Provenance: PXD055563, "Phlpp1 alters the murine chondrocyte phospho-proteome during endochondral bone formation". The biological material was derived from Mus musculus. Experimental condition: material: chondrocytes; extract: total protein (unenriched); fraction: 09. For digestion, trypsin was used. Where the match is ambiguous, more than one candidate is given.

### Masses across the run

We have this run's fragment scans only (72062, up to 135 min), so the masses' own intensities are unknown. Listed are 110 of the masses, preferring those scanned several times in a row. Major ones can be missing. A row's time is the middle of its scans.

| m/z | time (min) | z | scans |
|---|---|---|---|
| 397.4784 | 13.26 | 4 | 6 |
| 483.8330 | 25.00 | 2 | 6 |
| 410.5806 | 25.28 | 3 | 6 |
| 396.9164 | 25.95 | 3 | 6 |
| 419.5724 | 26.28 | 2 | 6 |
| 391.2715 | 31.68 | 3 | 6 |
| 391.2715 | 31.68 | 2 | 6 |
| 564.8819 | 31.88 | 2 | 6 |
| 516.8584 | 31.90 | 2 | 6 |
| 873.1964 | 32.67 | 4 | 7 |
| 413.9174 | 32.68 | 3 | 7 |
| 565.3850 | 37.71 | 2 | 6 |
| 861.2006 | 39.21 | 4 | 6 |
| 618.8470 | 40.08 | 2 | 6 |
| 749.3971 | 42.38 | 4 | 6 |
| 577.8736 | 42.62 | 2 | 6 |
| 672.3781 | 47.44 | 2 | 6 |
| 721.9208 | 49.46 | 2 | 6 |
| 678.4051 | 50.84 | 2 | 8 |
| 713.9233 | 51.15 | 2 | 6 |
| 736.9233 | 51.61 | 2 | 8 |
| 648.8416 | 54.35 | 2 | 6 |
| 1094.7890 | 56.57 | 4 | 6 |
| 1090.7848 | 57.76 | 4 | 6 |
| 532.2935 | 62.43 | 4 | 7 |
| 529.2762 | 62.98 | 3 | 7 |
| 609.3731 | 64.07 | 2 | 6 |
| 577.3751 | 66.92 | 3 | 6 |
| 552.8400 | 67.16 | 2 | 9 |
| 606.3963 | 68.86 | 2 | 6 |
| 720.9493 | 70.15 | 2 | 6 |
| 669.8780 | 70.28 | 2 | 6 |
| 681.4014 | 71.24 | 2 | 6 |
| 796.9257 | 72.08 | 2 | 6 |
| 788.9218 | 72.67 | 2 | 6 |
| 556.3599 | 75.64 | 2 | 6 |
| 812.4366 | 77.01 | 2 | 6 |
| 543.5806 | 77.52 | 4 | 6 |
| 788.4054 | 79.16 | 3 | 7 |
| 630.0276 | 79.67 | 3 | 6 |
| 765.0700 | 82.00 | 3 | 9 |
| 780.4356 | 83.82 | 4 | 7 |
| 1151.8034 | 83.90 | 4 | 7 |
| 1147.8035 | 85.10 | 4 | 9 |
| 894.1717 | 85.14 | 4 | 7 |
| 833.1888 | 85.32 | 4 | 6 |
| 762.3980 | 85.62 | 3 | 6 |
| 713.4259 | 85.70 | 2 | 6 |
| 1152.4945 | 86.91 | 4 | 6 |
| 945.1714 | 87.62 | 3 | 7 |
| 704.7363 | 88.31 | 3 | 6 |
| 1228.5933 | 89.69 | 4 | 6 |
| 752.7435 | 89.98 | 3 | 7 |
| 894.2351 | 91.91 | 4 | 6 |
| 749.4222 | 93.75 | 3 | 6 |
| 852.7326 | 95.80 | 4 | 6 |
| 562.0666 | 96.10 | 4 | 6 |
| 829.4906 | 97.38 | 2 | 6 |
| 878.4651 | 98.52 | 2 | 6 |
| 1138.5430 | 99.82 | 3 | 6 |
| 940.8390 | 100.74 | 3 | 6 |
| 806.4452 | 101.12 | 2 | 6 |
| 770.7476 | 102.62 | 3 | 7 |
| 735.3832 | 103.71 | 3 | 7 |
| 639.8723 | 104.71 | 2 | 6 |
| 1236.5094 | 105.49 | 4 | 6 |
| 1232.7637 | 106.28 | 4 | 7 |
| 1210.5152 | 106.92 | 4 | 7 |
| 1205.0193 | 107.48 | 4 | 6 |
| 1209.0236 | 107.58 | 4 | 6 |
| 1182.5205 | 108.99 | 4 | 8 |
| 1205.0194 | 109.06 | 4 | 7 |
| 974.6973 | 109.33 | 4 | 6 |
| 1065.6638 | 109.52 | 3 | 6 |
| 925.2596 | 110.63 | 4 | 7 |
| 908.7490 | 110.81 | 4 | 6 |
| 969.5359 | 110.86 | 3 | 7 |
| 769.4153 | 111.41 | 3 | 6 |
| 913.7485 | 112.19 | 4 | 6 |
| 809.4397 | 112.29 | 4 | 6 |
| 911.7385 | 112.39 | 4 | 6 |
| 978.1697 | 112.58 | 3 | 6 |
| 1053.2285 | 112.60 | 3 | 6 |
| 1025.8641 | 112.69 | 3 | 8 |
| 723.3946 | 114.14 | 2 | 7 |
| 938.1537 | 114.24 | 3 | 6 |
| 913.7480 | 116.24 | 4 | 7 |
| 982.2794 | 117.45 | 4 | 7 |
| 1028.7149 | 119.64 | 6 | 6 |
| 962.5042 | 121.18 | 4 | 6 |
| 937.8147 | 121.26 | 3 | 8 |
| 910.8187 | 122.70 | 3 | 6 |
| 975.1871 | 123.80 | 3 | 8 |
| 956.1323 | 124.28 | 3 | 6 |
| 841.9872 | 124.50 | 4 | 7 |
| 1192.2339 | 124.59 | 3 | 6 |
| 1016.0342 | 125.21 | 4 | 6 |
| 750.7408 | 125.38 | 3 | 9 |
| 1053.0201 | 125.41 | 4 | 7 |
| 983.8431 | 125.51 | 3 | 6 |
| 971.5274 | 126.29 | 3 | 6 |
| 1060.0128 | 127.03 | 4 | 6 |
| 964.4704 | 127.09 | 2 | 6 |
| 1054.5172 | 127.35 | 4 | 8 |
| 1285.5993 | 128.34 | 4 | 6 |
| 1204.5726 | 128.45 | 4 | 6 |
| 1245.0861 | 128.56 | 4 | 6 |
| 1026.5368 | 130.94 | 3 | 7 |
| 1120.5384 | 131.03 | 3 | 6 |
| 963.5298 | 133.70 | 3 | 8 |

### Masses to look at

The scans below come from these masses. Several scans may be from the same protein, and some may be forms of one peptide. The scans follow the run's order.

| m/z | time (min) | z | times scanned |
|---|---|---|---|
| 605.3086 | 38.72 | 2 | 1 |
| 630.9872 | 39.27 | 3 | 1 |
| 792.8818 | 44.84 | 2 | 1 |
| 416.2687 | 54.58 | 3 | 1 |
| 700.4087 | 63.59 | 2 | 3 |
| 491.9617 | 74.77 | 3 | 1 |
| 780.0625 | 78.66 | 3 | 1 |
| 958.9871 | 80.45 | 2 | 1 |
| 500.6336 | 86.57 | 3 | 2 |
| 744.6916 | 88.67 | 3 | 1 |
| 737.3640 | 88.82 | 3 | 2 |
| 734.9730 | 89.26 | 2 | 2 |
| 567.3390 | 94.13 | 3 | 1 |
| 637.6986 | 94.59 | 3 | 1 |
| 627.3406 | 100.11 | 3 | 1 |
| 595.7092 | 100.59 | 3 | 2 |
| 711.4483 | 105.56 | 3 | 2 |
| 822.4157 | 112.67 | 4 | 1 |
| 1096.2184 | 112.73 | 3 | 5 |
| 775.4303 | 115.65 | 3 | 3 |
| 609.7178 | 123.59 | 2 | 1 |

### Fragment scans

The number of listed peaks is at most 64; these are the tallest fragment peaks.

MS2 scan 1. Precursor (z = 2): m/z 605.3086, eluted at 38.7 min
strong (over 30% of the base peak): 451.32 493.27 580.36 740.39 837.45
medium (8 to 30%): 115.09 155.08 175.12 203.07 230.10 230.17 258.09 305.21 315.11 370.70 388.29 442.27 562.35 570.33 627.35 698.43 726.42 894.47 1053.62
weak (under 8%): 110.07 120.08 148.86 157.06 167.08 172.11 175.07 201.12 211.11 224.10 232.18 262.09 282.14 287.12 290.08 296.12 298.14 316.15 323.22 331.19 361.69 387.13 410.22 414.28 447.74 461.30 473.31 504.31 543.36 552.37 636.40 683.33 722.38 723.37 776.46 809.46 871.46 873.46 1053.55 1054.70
ID: SDLGPC[Carbamidomethyl]EK[TMTpro], 0.99
From: Luc7-like protein 3 (Luc7l3, Q5SUF2)
Fragment matches: 451.32 -> y1, 740.39 -> y3, 580.36 -> y2, 837.45 -> y4, 305.21 -> whole tag, 562.35 -> y2-18, 258.09 -> internal PC[Carbamidomethyl], 230.10 -> internal PC[Carbamidomethyl]-28, 894.47 -> y5, 315.11 -> internal GPC[Carbamidomethyl], 155.08 -> internal GP, 203.07 -> b2, 175.07 -> a2, 298.14 -> b3-18, 387.13 -> internal PC[Carbamidomethyl]E, 262.09 -> internal C[Carbamidomethyl]E-28, 722.38 -> y3-18, 316.15 -> b3, 410.22 -> y4-18^2, 290.08 -> internal C[Carbamidomethyl]E, 447.74 -> y5^2, 723.37 -> y3-17

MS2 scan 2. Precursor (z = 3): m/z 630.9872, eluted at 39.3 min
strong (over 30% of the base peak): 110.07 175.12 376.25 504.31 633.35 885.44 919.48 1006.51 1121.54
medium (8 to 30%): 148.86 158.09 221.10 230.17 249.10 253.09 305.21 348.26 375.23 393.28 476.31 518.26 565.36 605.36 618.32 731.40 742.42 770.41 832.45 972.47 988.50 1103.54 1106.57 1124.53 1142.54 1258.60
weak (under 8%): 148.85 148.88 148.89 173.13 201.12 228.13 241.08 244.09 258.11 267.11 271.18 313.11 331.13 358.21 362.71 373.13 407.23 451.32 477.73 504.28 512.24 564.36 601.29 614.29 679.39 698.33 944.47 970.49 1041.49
ID: [TMTpro]-AQEHDSSTLNESIR, 0.99
From: Protein YIPF6 (Yipf6, Q8BR70)
Fragment matches: 110.07 -> H immonium, 633.35 -> b3, 1006.51 -> y9, 1121.54 -> y10, 504.31 -> b2, 885.44 -> b5, 376.25 -> b1, 919.48 -> y8, 175.12 -> y1, 605.36 -> a3, 770.41 -> b4, 832.45 -> y7, 1258.60 -> y11, 742.42 -> a4, 618.32 -> y5, 731.40 -> y6, 253.09 -> internal HD, 972.47 -> b6, 375.23 -> y3, 1103.54 -> y10-18, 305.21 -> whole tag, 348.26 -> a1, 988.50 -> y9-18, 476.31 -> a2, 1142.54 -> b8-18, 158.09 -> y1-17, 249.10 -> internal EH-18, 1041.49 -> b7-18, 504.28 -> y4, 271.18 -> y2-17, 173.13 -> internal SI-28, 944.47 -> a6, 267.11 -> internal EH, 477.73 -> b6-18^2, 258.11 -> internal QE, 601.29 -> y5-17, 244.09 -> internal NE, 331.13 -> internal NES, 228.13 -> internal LN, 358.21 -> y3-17, 201.12 -> internal SI, 313.11 -> internal NES-18

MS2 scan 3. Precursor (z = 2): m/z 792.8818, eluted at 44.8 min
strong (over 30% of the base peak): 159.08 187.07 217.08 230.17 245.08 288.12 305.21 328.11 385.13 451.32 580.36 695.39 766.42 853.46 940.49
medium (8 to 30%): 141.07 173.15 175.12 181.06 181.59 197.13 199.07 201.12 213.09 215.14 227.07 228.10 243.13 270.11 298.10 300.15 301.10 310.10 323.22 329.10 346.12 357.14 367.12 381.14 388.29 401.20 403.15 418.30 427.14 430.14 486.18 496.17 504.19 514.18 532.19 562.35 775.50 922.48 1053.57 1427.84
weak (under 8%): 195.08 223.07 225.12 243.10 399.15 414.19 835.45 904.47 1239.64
ID: DETGELSSADEK[TMTpro], 0.99
From: Regulator of nonsense transcripts 1 (Upf1, Q9EPU0)
Fragment matches: 451.32 -> y1, 940.49 -> y6, 580.36 -> y2, 245.08 -> b2, 288.12 -> internal ETG, 695.39 -> y3, 853.46 -> y5, 217.08 -> a2, 766.42 -> y4, 187.07 -> internal GE, 159.08 -> internal TG, 385.13 -> b4-18, 328.11 -> b3-18, 305.21 -> whole tag, 1053.57 -> y7, 403.15 -> b4, 270.11 -> internal ETG-18, 346.12 -> b3, 514.18 -> b5-18, 532.19 -> b5, 562.35 -> y2-18, 243.13 -> internal EL, 300.15 -> internal GEL, 922.48 -> y6-18, 401.20 -> internal TGEL, 504.19 -> a5, 141.07 -> internal TG-18, 201.12 -> internal LS, 227.07 -> b2-18, 215.14 -> internal EL-28, 1239.64 -> y9, 225.12 -> internal EL-18, 835.45 -> y5-18

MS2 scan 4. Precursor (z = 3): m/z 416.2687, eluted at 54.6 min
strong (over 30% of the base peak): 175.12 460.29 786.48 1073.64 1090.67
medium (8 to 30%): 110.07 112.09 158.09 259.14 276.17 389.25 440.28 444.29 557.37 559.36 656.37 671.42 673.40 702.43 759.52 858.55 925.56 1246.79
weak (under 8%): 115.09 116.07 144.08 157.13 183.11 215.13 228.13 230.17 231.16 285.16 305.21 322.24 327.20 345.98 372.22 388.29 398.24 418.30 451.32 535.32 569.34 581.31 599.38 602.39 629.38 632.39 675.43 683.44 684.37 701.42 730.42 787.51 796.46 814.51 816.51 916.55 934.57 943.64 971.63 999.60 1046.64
ID: [TMTpro]-RLNVALTR, 0.99
From: Regulator of nonsense transcripts 1 (Upf1, Q9EPU0) (or a close relative)
Fragment matches: 175.12 -> y1, 786.48 -> y7, 460.29 -> y4, 673.40 -> y6, 858.55 -> b5, 671.42 -> b3-17, 259.14 -> y2-17, 389.25 -> y3, 759.52 -> a4, 1246.79 -> parent, 158.09 -> y1-17, 559.36 -> y5, 557.37 -> b2-17, 656.37 -> y6-17, 276.17 -> y2, 112.09 -> R-17 immonium, 305.21 -> whole tag, 787.51 -> b4, 943.64 -> a6, 285.16 -> internal NVA, 971.63 -> b6, 228.13 -> internal LN, 372.22 -> y3-17, 398.24 -> internal LNVA, 231.16 -> b1^2, 327.20 -> internal LNV

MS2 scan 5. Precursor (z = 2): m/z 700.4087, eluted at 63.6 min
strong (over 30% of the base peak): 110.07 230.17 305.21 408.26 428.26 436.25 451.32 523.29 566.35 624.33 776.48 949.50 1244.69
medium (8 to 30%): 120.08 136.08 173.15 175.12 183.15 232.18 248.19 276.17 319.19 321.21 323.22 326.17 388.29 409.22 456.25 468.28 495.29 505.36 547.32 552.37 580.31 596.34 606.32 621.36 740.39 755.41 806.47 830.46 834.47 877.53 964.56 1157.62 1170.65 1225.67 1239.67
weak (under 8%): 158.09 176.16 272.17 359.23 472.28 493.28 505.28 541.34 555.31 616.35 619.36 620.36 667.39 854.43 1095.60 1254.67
ID: [TMTpro]-MSTPIDK[TMTpro], 0.95
From: Serine/threonine-protein kinase RIO1 (Riok1, Q922Q2)
Fragment matches: 451.32 -> y1, 305.21 -> whole tag, 776.48 -> y4, 436.25 -> b1, 624.33 -> b3, 523.29 -> b2, 566.35 -> y2, 408.26 -> a1, 949.50 -> b6, 596.34 -> a3, 606.32 -> b3-18, 964.56 -> y6, 834.47 -> b5, 877.53 -> y5, 495.29 -> a2, 806.47 -> a5, 326.17 -> internal PID, 505.28 -> b2-18

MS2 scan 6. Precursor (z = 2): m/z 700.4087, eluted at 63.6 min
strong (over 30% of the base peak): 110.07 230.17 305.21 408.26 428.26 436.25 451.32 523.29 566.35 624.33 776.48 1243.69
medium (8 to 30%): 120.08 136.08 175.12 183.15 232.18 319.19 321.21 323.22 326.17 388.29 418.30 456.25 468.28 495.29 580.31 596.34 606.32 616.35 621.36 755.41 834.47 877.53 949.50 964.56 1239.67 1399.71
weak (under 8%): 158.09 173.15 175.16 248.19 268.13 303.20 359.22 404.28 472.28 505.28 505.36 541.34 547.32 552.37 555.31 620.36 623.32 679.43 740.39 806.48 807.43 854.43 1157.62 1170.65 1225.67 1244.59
Same precursor as scan 5 and at about the same time. Shared peaks include that scan's b3, b5, b6, y1, y2, y4, y5 and y6.
ID: [TMTpro]-MSTPIDK[TMTpro], 0.99
From: Serine/threonine-protein kinase RIO1 (Riok1, Q922Q2)
Fragment matches: 451.32 -> y1, 776.48 -> y4, 305.21 -> whole tag, 436.25 -> b1, 624.33 -> b3, 523.29 -> b2, 566.35 -> y2, 408.26 -> a1, 949.50 -> b6, 596.34 -> a3, 606.32 -> b3-18, 964.56 -> y6, 326.17 -> internal PID, 834.47 -> b5, 877.53 -> y5, 495.29 -> a2, 806.48 -> a5, 505.28 -> b2-18, 679.43 -> y3

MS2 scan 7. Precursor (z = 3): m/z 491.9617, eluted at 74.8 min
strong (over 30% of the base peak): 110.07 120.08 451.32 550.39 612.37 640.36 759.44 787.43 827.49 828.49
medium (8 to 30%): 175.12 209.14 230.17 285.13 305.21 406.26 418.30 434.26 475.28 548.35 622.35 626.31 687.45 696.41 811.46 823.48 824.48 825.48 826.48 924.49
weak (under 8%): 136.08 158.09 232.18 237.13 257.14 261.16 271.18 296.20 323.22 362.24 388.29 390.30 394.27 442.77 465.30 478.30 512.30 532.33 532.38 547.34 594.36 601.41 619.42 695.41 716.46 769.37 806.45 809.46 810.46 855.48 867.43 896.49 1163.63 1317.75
ID: [TMTpro]-TSFFHVK[TMTpro], 0.80 / anything else, 0.20
From: AP-2 complex subunit mu (Ap2m1, P84091), if the peptide is right
Fragment matches: 110.07 -> H immonium, 451.32 -> y1, 640.36 -> b3, 787.43 -> b4, 120.08 -> F immonium, 550.39 -> y2, 759.44 -> a4, 612.37 -> a3, 687.45 -> y3, 406.26 -> b1, 622.35 -> b3-18, 305.21 -> whole tag, 475.28 -> b2-18, 209.14 -> internal HV-28, 924.49 -> b5, 285.13 -> internal FH, 237.13 -> internal HV, 465.30 -> a2, 896.49 -> a5, 257.14 -> internal FH-28

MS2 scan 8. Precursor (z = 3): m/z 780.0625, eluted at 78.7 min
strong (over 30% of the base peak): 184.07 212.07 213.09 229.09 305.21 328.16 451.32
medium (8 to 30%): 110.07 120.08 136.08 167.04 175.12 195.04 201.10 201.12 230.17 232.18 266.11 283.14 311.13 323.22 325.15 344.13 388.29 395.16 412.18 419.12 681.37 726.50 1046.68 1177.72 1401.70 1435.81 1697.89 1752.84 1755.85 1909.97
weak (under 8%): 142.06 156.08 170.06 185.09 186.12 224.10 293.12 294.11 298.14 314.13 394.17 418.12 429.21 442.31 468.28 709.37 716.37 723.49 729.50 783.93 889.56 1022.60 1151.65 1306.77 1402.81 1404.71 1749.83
ID: NNVTPDMMEEMYK[TMTpro]K[TMTpro], 0.99
From: Large ribosomal subunit protein uL18 (Rpl5, P47962)
Fragment matches: 229.09 -> b2, 451.32 -> y1, 212.07 -> b2-17, 328.16 -> b3, 305.21 -> whole tag, 213.09 -> internal PD, 344.13 -> internal PDM, 412.18 -> b4-17, 1046.68 -> y3, 311.13 -> b3-17, 136.08 -> Y immonium, 201.12 -> internal VT, 1435.81 -> y6, 1177.72 -> y4, 1909.97 -> y10, 201.10 -> a2, 1697.89 -> y8, 442.31 -> y2^2, 1306.77 -> y5, 314.13 -> internal TPD, 429.21 -> b4, 185.09 -> internal PD-28, 783.93 -> y7^2

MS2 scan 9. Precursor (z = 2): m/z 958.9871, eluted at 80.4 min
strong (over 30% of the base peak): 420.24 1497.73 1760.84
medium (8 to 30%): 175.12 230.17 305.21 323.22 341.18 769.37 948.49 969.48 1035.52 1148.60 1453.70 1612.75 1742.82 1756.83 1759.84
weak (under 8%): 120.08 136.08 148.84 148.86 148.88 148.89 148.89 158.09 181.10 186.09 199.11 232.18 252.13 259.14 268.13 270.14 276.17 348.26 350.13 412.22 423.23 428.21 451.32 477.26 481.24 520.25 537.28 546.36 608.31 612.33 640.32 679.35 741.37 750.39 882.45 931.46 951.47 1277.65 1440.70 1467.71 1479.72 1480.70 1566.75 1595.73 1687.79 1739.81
ID: [TMTpro]-N[Deamidated]GYELSPTAAANFTR, 0.99
From: Proteasome subunit beta type-2 (Psmb2, Q9R1P3)
Fragment matches: 1497.73 -> y14, 420.24 -> b1, 175.12 -> y1, 1148.60 -> y11, 948.49 -> y9, 969.48 -> b6, 1035.52 -> y10, 769.37 -> b4, 305.21 -> whole tag, 341.18 -> internal PTAA, 136.08 -> Y immonium, 882.45 -> b5, 520.25 -> y4-17, 750.39 -> y7, 931.46 -> y9-17, 252.13 -> internal PTA-18, 951.47 -> b6-18, 1277.65 -> y12, 259.14 -> y2-17, 181.10 -> internal PT-18, 679.35 -> y6, 423.23 -> y3, 608.31 -> y5, 741.37 -> a4, 270.14 -> internal PTA, 412.22 -> internal PTAAA, 158.09 -> y1-17, 477.26 -> b2, 537.28 -> y4, 1440.70 -> y13, 276.17 -> y2, 1480.70 -> y14-17, 1479.72 -> y14-18, 640.32 -> b3, 186.09 -> internal AN, 612.33 -> a3, 350.13 -> internal GYE, 199.11 -> internal PT, 120.08 -> F immonium

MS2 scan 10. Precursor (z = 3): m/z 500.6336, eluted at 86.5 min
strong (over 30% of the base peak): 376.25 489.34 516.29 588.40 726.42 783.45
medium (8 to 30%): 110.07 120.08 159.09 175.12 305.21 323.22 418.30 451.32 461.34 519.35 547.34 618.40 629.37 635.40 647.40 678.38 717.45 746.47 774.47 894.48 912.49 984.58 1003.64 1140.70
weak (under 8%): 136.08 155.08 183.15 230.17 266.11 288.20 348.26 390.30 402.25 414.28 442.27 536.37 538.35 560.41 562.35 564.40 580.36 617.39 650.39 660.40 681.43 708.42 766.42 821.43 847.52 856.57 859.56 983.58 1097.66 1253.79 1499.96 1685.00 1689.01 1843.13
ID: [TMTpro]-ALVEGPLNNLR, 0.99
From: Regulator of nonsense transcripts 1 (Upf1, Q9EPU0)
Fragment matches: 489.34 -> b2, 376.25 -> b1, 726.42 -> y6, 588.40 -> b3, 783.45 -> y7, 516.29 -> y4, 629.37 -> y5, 912.49 -> y8, 746.47 -> a5, 774.47 -> b5, 305.21 -> whole tag, 894.48 -> y8-18, 175.12 -> y1, 717.45 -> b4, 461.34 -> a2, 402.25 -> y3, 348.26 -> a1, 560.41 -> a3, 288.20 -> y2, 155.08 -> internal GP, 766.42 -> y7-17

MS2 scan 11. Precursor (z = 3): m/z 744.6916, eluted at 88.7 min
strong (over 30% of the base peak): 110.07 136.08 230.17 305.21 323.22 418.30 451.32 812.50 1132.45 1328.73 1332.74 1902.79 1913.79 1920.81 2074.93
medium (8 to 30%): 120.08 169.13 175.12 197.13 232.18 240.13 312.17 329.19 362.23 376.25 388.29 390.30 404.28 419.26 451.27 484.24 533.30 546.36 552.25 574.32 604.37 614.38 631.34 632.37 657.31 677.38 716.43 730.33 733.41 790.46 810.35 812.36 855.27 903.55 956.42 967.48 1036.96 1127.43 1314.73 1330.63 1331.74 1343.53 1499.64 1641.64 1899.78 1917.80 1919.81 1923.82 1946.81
ID: [TMTpro]-NNVTPDMMEEMYK[TMTpro] and a sodium ion in place of a proton (+21.982 Da), position not fixed by the fragments, 0.40 / anything else, 0.60
From: Large ribosomal subunit protein uL18 (Rpl5, P47962), if the peptide is right
Fragment matches: 451.32 -> y1, 305.21 -> whole tag, 136.08 -> Y immonium, 533.30 -> b2, 1499.64 -> y9, 419.26 -> b1, 632.37 -> b3, 614.38 -> y2, 604.37 -> a3, 967.48 -> b6, 733.41 -> b4

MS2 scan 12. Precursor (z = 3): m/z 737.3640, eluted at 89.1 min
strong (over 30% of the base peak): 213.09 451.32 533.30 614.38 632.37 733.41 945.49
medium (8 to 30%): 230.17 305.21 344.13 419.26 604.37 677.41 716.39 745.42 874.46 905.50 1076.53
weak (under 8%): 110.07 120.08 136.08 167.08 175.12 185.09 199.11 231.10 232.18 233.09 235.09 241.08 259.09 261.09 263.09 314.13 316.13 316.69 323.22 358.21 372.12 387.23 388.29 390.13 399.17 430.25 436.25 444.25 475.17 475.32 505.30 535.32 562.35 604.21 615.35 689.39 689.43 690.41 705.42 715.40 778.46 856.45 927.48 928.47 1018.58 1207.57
ID: [TMTpro]-NNVTPDMMEEMYK[TMTpro], 0.99
From: Large ribosomal subunit protein uL18 (Rpl5, P47962)
Fragment matches: 733.41 -> b4, 451.32 -> y1, 614.38 -> y2, 632.37 -> b3, 533.30 -> b2, 945.49 -> b6, 213.09 -> internal PD, 344.13 -> internal PDM, 604.37 -> a3, 1076.53 -> b7, 745.42 -> y3, 305.21 -> whole tag, 419.26 -> b1, 874.46 -> y4, 716.39 -> b4-17, 261.09 -> internal ME, 136.08 -> Y immonium, 314.13 -> internal TPD, 259.09 -> internal EE, 185.09 -> internal PD-28, 715.40 -> b4-18, 604.21 -> internal PDMME, 705.42 -> a4, 505.30 -> a2, 233.09 -> internal ME-28, 927.48 -> b6-18, 241.08 -> internal EE-18, 1207.57 -> b8, 475.17 -> internal PDMM, 235.09 -> internal MM-28, 263.09 -> internal MM, 856.45 -> y4-18, 231.10 -> internal EE-28, 390.13 -> internal MEE, 372.12 -> internal MEE-18, 928.47 -> b6-17, 199.11 -> internal TP, 615.35 -> b3-17

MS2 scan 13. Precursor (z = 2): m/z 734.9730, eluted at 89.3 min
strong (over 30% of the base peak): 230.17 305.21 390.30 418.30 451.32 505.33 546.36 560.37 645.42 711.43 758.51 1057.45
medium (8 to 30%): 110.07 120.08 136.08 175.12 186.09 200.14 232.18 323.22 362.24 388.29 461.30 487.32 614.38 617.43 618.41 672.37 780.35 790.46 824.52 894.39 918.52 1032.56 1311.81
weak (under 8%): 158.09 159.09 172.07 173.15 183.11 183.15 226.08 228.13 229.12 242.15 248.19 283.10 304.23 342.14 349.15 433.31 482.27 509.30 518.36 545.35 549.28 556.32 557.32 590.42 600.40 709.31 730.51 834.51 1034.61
ID: [TMTpro]-IQVLPYK[TMTpro], 0.99
From: Xaa-Pro aminopeptidase 1 (Xpnpep1, Q6P1B1)
Fragment matches: 711.43 -> y3, 546.36 -> b2, 418.30 -> b1, 645.42 -> b3, 451.32 -> y1, 305.21 -> whole tag, 390.30 -> a1, 758.51 -> b4, 824.52 -> y4, 136.08 -> Y immonium, 617.43 -> a3, 614.38 -> y2, 200.14 -> internal QV-28, 730.51 -> a4, 518.36 -> a2, 228.13 -> internal QV, 1034.61 -> y6-17, 433.31 -> y1-18
Probably co-isolated: [TMTpro]-LSLDGQNIYNAC[Carbamidomethyl]C[Carbamidomethyl]TLR, 3+, precursor 734.70. Ions: 175.12 -> y1, 505.33 -> b2, 549.28 -> y4, 618.41 -> b3, 709.31 -> y5, 780.35 -> y6, 790.46 -> b5, 894.39 -> y7, 918.52 -> b6, 1032.56 -> b7, 1057.45 -> y8

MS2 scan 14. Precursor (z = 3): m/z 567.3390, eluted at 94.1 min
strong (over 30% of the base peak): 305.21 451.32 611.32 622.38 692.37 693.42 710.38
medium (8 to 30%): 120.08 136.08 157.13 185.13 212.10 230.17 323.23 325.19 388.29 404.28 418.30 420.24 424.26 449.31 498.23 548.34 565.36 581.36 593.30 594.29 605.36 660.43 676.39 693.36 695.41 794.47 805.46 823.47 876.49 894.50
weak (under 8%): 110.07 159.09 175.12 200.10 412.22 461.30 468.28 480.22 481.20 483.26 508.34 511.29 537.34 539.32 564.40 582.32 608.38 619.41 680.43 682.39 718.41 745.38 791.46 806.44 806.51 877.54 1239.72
ID: QASPNIVIALAGNK[TMTpro], 0.99
From: Ras-related protein Rab-5C (Rab5c, P35278)
Fragment matches: 710.38 -> b7, 622.38 -> y3, 451.32 -> y1, 611.32 -> b6, 692.37 -> b7-18, 693.42 -> y4, 305.21 -> whole tag, 823.47 -> b8, 594.29 -> b6-17, 565.36 -> y2, 593.30 -> b6-18, 325.19 -> internal PNI, 498.23 -> b5, 212.10 -> internal PN, 693.36 -> b7-17, 894.50 -> b9, 805.46 -> b8-18, 185.13 -> internal IA, 605.36 -> y3-17, 424.26 -> internal PNIV, 876.49 -> b9-18, 548.34 -> y2-17, 157.13 -> internal IA-28, 676.39 -> y4-17, 806.51 -> y5, 481.20 -> b5-17, 480.22 -> b5-18, 200.10 -> b2, 608.38 -> internal PNIVIA, 537.34 -> internal PNIVI, 412.22 -> internal SPNI, 877.54 -> y6, 806.44 -> b8-17, 682.39 -> a7

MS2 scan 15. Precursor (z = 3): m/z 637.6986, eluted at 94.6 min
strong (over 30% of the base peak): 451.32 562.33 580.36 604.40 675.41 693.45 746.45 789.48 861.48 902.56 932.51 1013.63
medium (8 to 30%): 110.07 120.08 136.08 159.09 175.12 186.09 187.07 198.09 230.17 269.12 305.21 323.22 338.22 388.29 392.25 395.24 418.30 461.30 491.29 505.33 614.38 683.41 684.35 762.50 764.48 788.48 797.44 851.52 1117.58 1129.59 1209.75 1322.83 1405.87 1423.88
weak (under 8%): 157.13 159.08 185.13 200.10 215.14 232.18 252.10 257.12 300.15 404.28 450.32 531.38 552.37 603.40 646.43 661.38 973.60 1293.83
ID: [TMTpro]-WAIADAQSAIEK[TMTpro], 0.99
From: Son of sevenless homolog 1 (Sos1, Q62245) (or a close relative)
Fragment matches: 451.32 -> y1, 562.33 -> b2, 861.48 -> b5, 580.36 -> y2, 675.41 -> b3, 746.45 -> b4, 932.51 -> b6, 693.45 -> y3, 305.21 -> whole tag, 491.29 -> b1, 1129.59 -> b8-18, 764.48 -> y4, 187.07 -> internal AD, 851.52 -> y5, 159.09 -> W immonium, 338.22 -> y3-18^2, 159.08 -> internal SA, 300.15 -> internal IAD, 157.13 -> internal AI-28, 185.13 -> internal AI, 200.10 -> internal AQ

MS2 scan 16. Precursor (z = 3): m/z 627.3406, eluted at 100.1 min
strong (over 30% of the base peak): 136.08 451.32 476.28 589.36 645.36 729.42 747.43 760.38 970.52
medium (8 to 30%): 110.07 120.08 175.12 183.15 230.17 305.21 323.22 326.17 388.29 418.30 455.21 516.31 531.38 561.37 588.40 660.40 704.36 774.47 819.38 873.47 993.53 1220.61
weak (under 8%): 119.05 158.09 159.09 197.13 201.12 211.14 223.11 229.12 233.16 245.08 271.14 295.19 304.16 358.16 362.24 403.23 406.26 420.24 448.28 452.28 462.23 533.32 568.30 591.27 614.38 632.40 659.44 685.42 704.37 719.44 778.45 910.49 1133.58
ID: [TMTpro]-GNLASYPIDELVER, 0.99
From: Threonylcarbamoyladenosine tRNA methylthiotransferase (Cdkal1, Q91WE6)
Fragment matches: 970.52 -> y8, 476.28 -> b2, 136.08 -> Y immonium, 729.42 -> b5-18, 589.36 -> b3, 760.38 -> y6, 645.36 -> y5, 747.43 -> b5, 660.40 -> b4, 175.12 -> y1, 873.47 -> y7, 183.15 -> internal PI-28, 305.21 -> whole tag, 455.21 -> internal PIDE, 1220.61 -> y10, 516.31 -> y4, 561.37 -> a3, 326.17 -> internal PID, 358.16 -> internal IDE, 568.30 -> internal PIDEL, 201.12 -> internal ID-28, 211.14 -> internal PI, 229.12 -> internal ID, 362.24 -> b1, 1133.58 -> y9, 910.49 -> b6, 245.08 -> internal DE, 158.09 -> y1-17, 403.23 -> y3, 448.28 -> a2, 304.16 -> y2, 719.44 -> a5

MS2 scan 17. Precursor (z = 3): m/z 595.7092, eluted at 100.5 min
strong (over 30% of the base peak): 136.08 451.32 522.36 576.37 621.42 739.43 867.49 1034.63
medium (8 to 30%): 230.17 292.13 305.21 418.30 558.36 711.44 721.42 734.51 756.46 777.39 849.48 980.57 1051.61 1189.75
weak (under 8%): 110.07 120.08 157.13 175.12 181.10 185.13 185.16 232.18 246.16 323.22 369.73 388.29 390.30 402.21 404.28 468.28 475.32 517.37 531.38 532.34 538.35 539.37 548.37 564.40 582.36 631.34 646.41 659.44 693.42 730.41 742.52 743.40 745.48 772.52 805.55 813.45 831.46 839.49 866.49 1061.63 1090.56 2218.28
ID: [TMTpro]-IGTYQLAIVAK[TMTpro], 0.99
From: Methylthioribose-1-phosphate isomerase (Mri1, Q9CQT1)
Fragment matches: 867.49 -> b5, 522.36 -> y2, 576.37 -> b3, 451.32 -> y1, 739.43 -> b4, 621.42 -> y3, 136.08 -> Y immonium, 980.57 -> b6, 1051.61 -> b7, 721.42 -> b4-18, 418.30 -> b1, 558.36 -> b3-18, 734.51 -> y4, 292.13 -> internal YQ, 849.48 -> b5-18, 305.21 -> whole tag, 711.44 -> a4, 475.32 -> b2, 805.55 -> y5, 390.30 -> a1, 839.49 -> a5, 548.37 -> a3, 157.13 -> internal LA-28, 185.13 -> internal LA

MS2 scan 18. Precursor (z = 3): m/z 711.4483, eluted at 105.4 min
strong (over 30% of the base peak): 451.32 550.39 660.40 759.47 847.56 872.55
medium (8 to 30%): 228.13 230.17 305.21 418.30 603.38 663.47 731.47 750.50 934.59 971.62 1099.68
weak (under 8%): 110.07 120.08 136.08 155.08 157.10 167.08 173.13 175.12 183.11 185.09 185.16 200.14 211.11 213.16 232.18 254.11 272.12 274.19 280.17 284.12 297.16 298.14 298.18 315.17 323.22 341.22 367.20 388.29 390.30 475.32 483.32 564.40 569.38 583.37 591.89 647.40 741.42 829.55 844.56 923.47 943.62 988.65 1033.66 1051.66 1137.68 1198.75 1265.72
ID: [TMTpro]-LGQGVLVQVSPSLVK[TMTpro], 0.99
From: Exosome complex component RRP4 (Exosc2, Q8VBV3)
Fragment matches: 759.47 -> b5, 660.40 -> b4, 872.55 -> b6, 451.32 -> y1, 847.56 -> y5, 550.39 -> y2, 971.62 -> b7, 731.47 -> a5, 934.59 -> y6, 603.38 -> b3, 418.30 -> b1, 750.50 -> y4, 663.47 -> y3, 1099.68 -> b8, 228.13 -> internal VQ, 305.21 -> whole tag, 185.09 -> internal SP, 298.18 -> internal PSL, 280.17 -> internal PSL-18, 185.16 -> internal VL-28, 475.32 -> b2, 1198.75 -> b9, 167.08 -> internal SP-18, 1033.66 -> y7, 254.11 -> internal SPS-18, 297.16 -> internal QVS-18, 844.56 -> a6, 157.10 -> internal GV, 213.16 -> internal VL, 390.30 -> a1, 200.14 -> internal VQ-28, 341.22 -> internal LVQ, 315.17 -> internal QVS, 272.12 -> internal SPS, 943.62 -> a7, 829.55 -> y5-18

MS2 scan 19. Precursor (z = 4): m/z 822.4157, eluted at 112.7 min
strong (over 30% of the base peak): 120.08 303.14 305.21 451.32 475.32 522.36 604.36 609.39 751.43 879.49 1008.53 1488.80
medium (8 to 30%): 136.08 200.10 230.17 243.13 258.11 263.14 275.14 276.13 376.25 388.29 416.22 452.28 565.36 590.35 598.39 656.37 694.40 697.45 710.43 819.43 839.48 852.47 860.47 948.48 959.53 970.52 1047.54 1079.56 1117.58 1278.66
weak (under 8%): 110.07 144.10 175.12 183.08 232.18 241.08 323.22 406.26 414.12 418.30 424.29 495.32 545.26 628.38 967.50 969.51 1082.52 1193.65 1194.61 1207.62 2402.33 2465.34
ID: [TMTpro]-AVEFQEAQAYADDNSLLFMETSAK[TMTpro], 0.99
From: Ras-related protein Rab-5C (Rab5c, P35278)
Fragment matches: 604.36 -> b3, 451.32 -> y1, 751.43 -> b4, 1008.53 -> b6, 120.08 -> F immonium, 522.36 -> y2, 475.32 -> b2, 879.49 -> b5, 609.39 -> y3, 305.21 -> whole tag, 1278.66 -> b9, 710.43 -> y4, 1079.56 -> b7, 839.48 -> y5, 376.25 -> b1, 276.13 -> internal FQ, 136.08 -> Y immonium, 258.11 -> internal QE, 970.52 -> y6, 1117.58 -> y7, 200.10 -> internal AQ, 1207.62 -> b8

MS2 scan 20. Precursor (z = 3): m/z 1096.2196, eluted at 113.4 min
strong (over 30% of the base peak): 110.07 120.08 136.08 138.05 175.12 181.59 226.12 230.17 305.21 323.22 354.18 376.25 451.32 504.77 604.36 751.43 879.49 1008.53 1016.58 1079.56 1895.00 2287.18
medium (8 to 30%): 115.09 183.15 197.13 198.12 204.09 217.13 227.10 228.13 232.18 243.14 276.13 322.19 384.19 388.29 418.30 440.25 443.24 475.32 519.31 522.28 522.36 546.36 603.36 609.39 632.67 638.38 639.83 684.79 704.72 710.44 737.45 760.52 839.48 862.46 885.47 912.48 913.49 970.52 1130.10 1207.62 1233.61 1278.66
Same neutral mass as scan 19, at another charge. Shared peaks include that scan's b8, b9, y1, y2, y3, y4, y5 and y6.
ID: [TMTpro]-AVEFQEAQAYADDNSLLFMETSAK[TMTpro], 0.99
From: Ras-related protein Rab-5C (Rab5c, P35278)
Fragment matches: 451.32 -> y1, 604.36 -> b3, 136.08 -> Y immonium, 305.21 -> whole tag, 120.08 -> F immonium, 1079.56 -> b7, 1008.53 -> b6, 751.43 -> b4, 879.49 -> b5, 376.25 -> b1, 522.36 -> y2, 475.32 -> b2, 1207.62 -> b8, 710.44 -> y4, 609.39 -> y3, 1278.66 -> b9, 839.48 -> y5, 970.52 -> y6, 862.46 -> b5-17

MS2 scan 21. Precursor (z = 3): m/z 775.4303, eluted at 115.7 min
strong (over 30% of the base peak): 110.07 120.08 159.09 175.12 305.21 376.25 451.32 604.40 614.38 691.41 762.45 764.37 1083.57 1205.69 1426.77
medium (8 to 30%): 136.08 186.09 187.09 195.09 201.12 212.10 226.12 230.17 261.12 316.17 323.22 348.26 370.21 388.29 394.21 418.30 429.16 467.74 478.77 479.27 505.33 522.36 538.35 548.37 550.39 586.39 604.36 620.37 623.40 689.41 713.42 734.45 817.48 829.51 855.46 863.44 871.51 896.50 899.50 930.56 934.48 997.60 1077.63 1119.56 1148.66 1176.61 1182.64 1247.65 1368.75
ID: [TMTpro]-APFAAHGYGAFLTLSILDR, 0.99
From: Proteasome subunit beta type-2 (Psmb2, Q9R1P3)
Fragment matches: 762.45 -> b5, 110.07 -> H immonium, 691.41 -> b4, 376.25 -> b1, 120.08 -> F immonium, 1205.69 -> y11, 175.12 -> y1, 305.21 -> whole tag, 620.37 -> b3, 1368.75 -> y12, 1077.63 -> y9, 136.08 -> Y immonium, 817.48 -> y7, 1176.61 -> b9, 479.27 -> b7^2+i, 930.56 -> y8, 899.50 -> b6, 478.77 -> b7^2, 1247.65 -> b10, 871.51 -> a6, 1148.66 -> y10, 316.17 -> internal PFA, 201.12 -> internal LS, 348.26 -> a1, 734.45 -> a5, 195.09 -> internal HG

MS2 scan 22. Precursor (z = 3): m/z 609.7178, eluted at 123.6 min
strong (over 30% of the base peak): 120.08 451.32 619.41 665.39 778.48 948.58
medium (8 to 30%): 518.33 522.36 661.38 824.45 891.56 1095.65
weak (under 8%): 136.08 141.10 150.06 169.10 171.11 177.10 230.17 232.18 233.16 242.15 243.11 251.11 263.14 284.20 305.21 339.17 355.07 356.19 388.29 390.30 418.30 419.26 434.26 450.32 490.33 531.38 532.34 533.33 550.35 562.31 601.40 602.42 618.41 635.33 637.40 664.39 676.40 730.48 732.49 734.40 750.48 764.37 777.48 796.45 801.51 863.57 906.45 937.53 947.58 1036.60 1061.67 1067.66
ID: [TMTpro]-NVFLLGFIPAK[TMTpro], 0.99
From: Regulator of nonsense transcripts 1 (Upf1, Q9EPU0)
Fragment matches: 619.41 -> y3, 778.48 -> b4, 665.39 -> b3, 948.58 -> b6, 120.08 -> F immonium, 451.32 -> y1, 518.33 -> b2, 522.36 -> y2, 891.56 -> b5, 1095.65 -> b7, 1067.66 -> a7, 419.26 -> b1, 305.21 -> whole tag, 750.48 -> a4, 141.10 -> internal PA-28, 490.33 -> a2, 637.40 -> a3, 732.49 -> y4, 284.20 -> internal LLG, 169.10 -> internal PA, 171.11 -> internal LG, 601.40 -> y3-18, 863.57 -> a5

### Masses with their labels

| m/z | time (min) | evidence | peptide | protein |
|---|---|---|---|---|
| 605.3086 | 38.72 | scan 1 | SDLGPC[Carbamidomethyl]EK[TMTpro] | Luc7l3 |
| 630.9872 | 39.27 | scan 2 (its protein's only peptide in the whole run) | [TMTpro]-AQEHDSSTLNESIR | Yipf6 (rests on one peptide) |
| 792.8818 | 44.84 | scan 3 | DETGELSSADEK[TMTpro] | Upf1 |
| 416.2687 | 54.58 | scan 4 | [TMTpro]-RLNVALTR | Upf1 (or a close relative) |
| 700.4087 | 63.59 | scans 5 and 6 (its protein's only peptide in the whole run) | [TMTpro]-MSTPIDK[TMTpro] | Riok1 (rests on one peptide) |
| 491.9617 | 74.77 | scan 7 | [TMTpro]-TSFFHVK[TMTpro] (uncertain) | Ap2m1, if the peptide is right |
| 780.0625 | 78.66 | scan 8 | NNVTPDMMEEMYK[TMTpro]K[TMTpro] | Rpl5 |
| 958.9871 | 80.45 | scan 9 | [TMTpro]-N[Deamidated]GYELSPTAAANFTR | Psmb2 |
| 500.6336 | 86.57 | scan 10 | [TMTpro]-ALVEGPLNNLR | Upf1 |
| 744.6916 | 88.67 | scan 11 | [TMTpro]-NNVTPDMMEEMYK[TMTpro] with a sodium ion in place of a proton (+21.982 Da) (unlocalised) (only a guess) | Rpl5, if the peptide is right |
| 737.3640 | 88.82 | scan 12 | [TMTpro]-NNVTPDMMEEMYK[TMTpro] | Rpl5 |
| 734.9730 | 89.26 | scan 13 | [TMTpro]-IQVLPYK[TMTpro] | Xpnpep1 |
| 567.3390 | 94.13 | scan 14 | QASPNIVIALAGNK[TMTpro] | Rab5c |
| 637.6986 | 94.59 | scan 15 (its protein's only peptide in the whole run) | [TMTpro]-WAIADAQSAIEK[TMTpro] | Sos1 (or a close relative) (rests on one peptide) |
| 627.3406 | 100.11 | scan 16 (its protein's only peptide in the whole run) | [TMTpro]-GNLASYPIDELVER | Cdkal1 (rests on one peptide) |
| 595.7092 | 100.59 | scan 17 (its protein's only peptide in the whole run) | [TMTpro]-IGTYQLAIVAK[TMTpro] | Mri1 (rests on one peptide) |
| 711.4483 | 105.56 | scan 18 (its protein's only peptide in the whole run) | [TMTpro]-LGQGVLVQVSPSLVK[TMTpro] | Exosc2 (rests on one peptide) |
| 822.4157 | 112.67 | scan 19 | [TMTpro]-AVEFQEAQAYADDNSLLFMETSAK[TMTpro] | Rab5c |
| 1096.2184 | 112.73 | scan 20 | [TMTpro]-AVEFQEAQAYADDNSLLFMETSAK[TMTpro] | Rab5c |
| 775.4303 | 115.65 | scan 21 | [TMTpro]-APFAAHGYGAFLTLSILDR | Psmb2 |
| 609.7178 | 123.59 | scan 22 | [TMTpro]-NVFLLGFIPAK[TMTpro] | Upf1 |

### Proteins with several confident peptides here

- Scans 3, 4, 10 and 22: 4 peptides of Regulator of nonsense transcripts 1 (Upf1, Q9EPU0). These scans cover residues 185-195, 588-599, 864-871 and 903-913 of its 1124 residues. 1 of the peptides could also come from a close relative.
- Scans 8 and 12: 2 peptides of Large ribosomal subunit protein uL18 (Rpl5, P47962). These scans cover residues 229-242 of its 297 residues. Scan 11 may belong here too.
- Scans 9 and 21: 2 peptides of Proteasome subunit beta type-2 (Psmb2, Q9R1P3). These scans cover residues 71-85 and 127-145 of its 201 residues.
- Scans 14, 19 and 20: 2 peptides of Ras-related protein Rab-5C (Rab5c, P35278). These scans cover residues 122-135 and 143-166 of its 216 residues.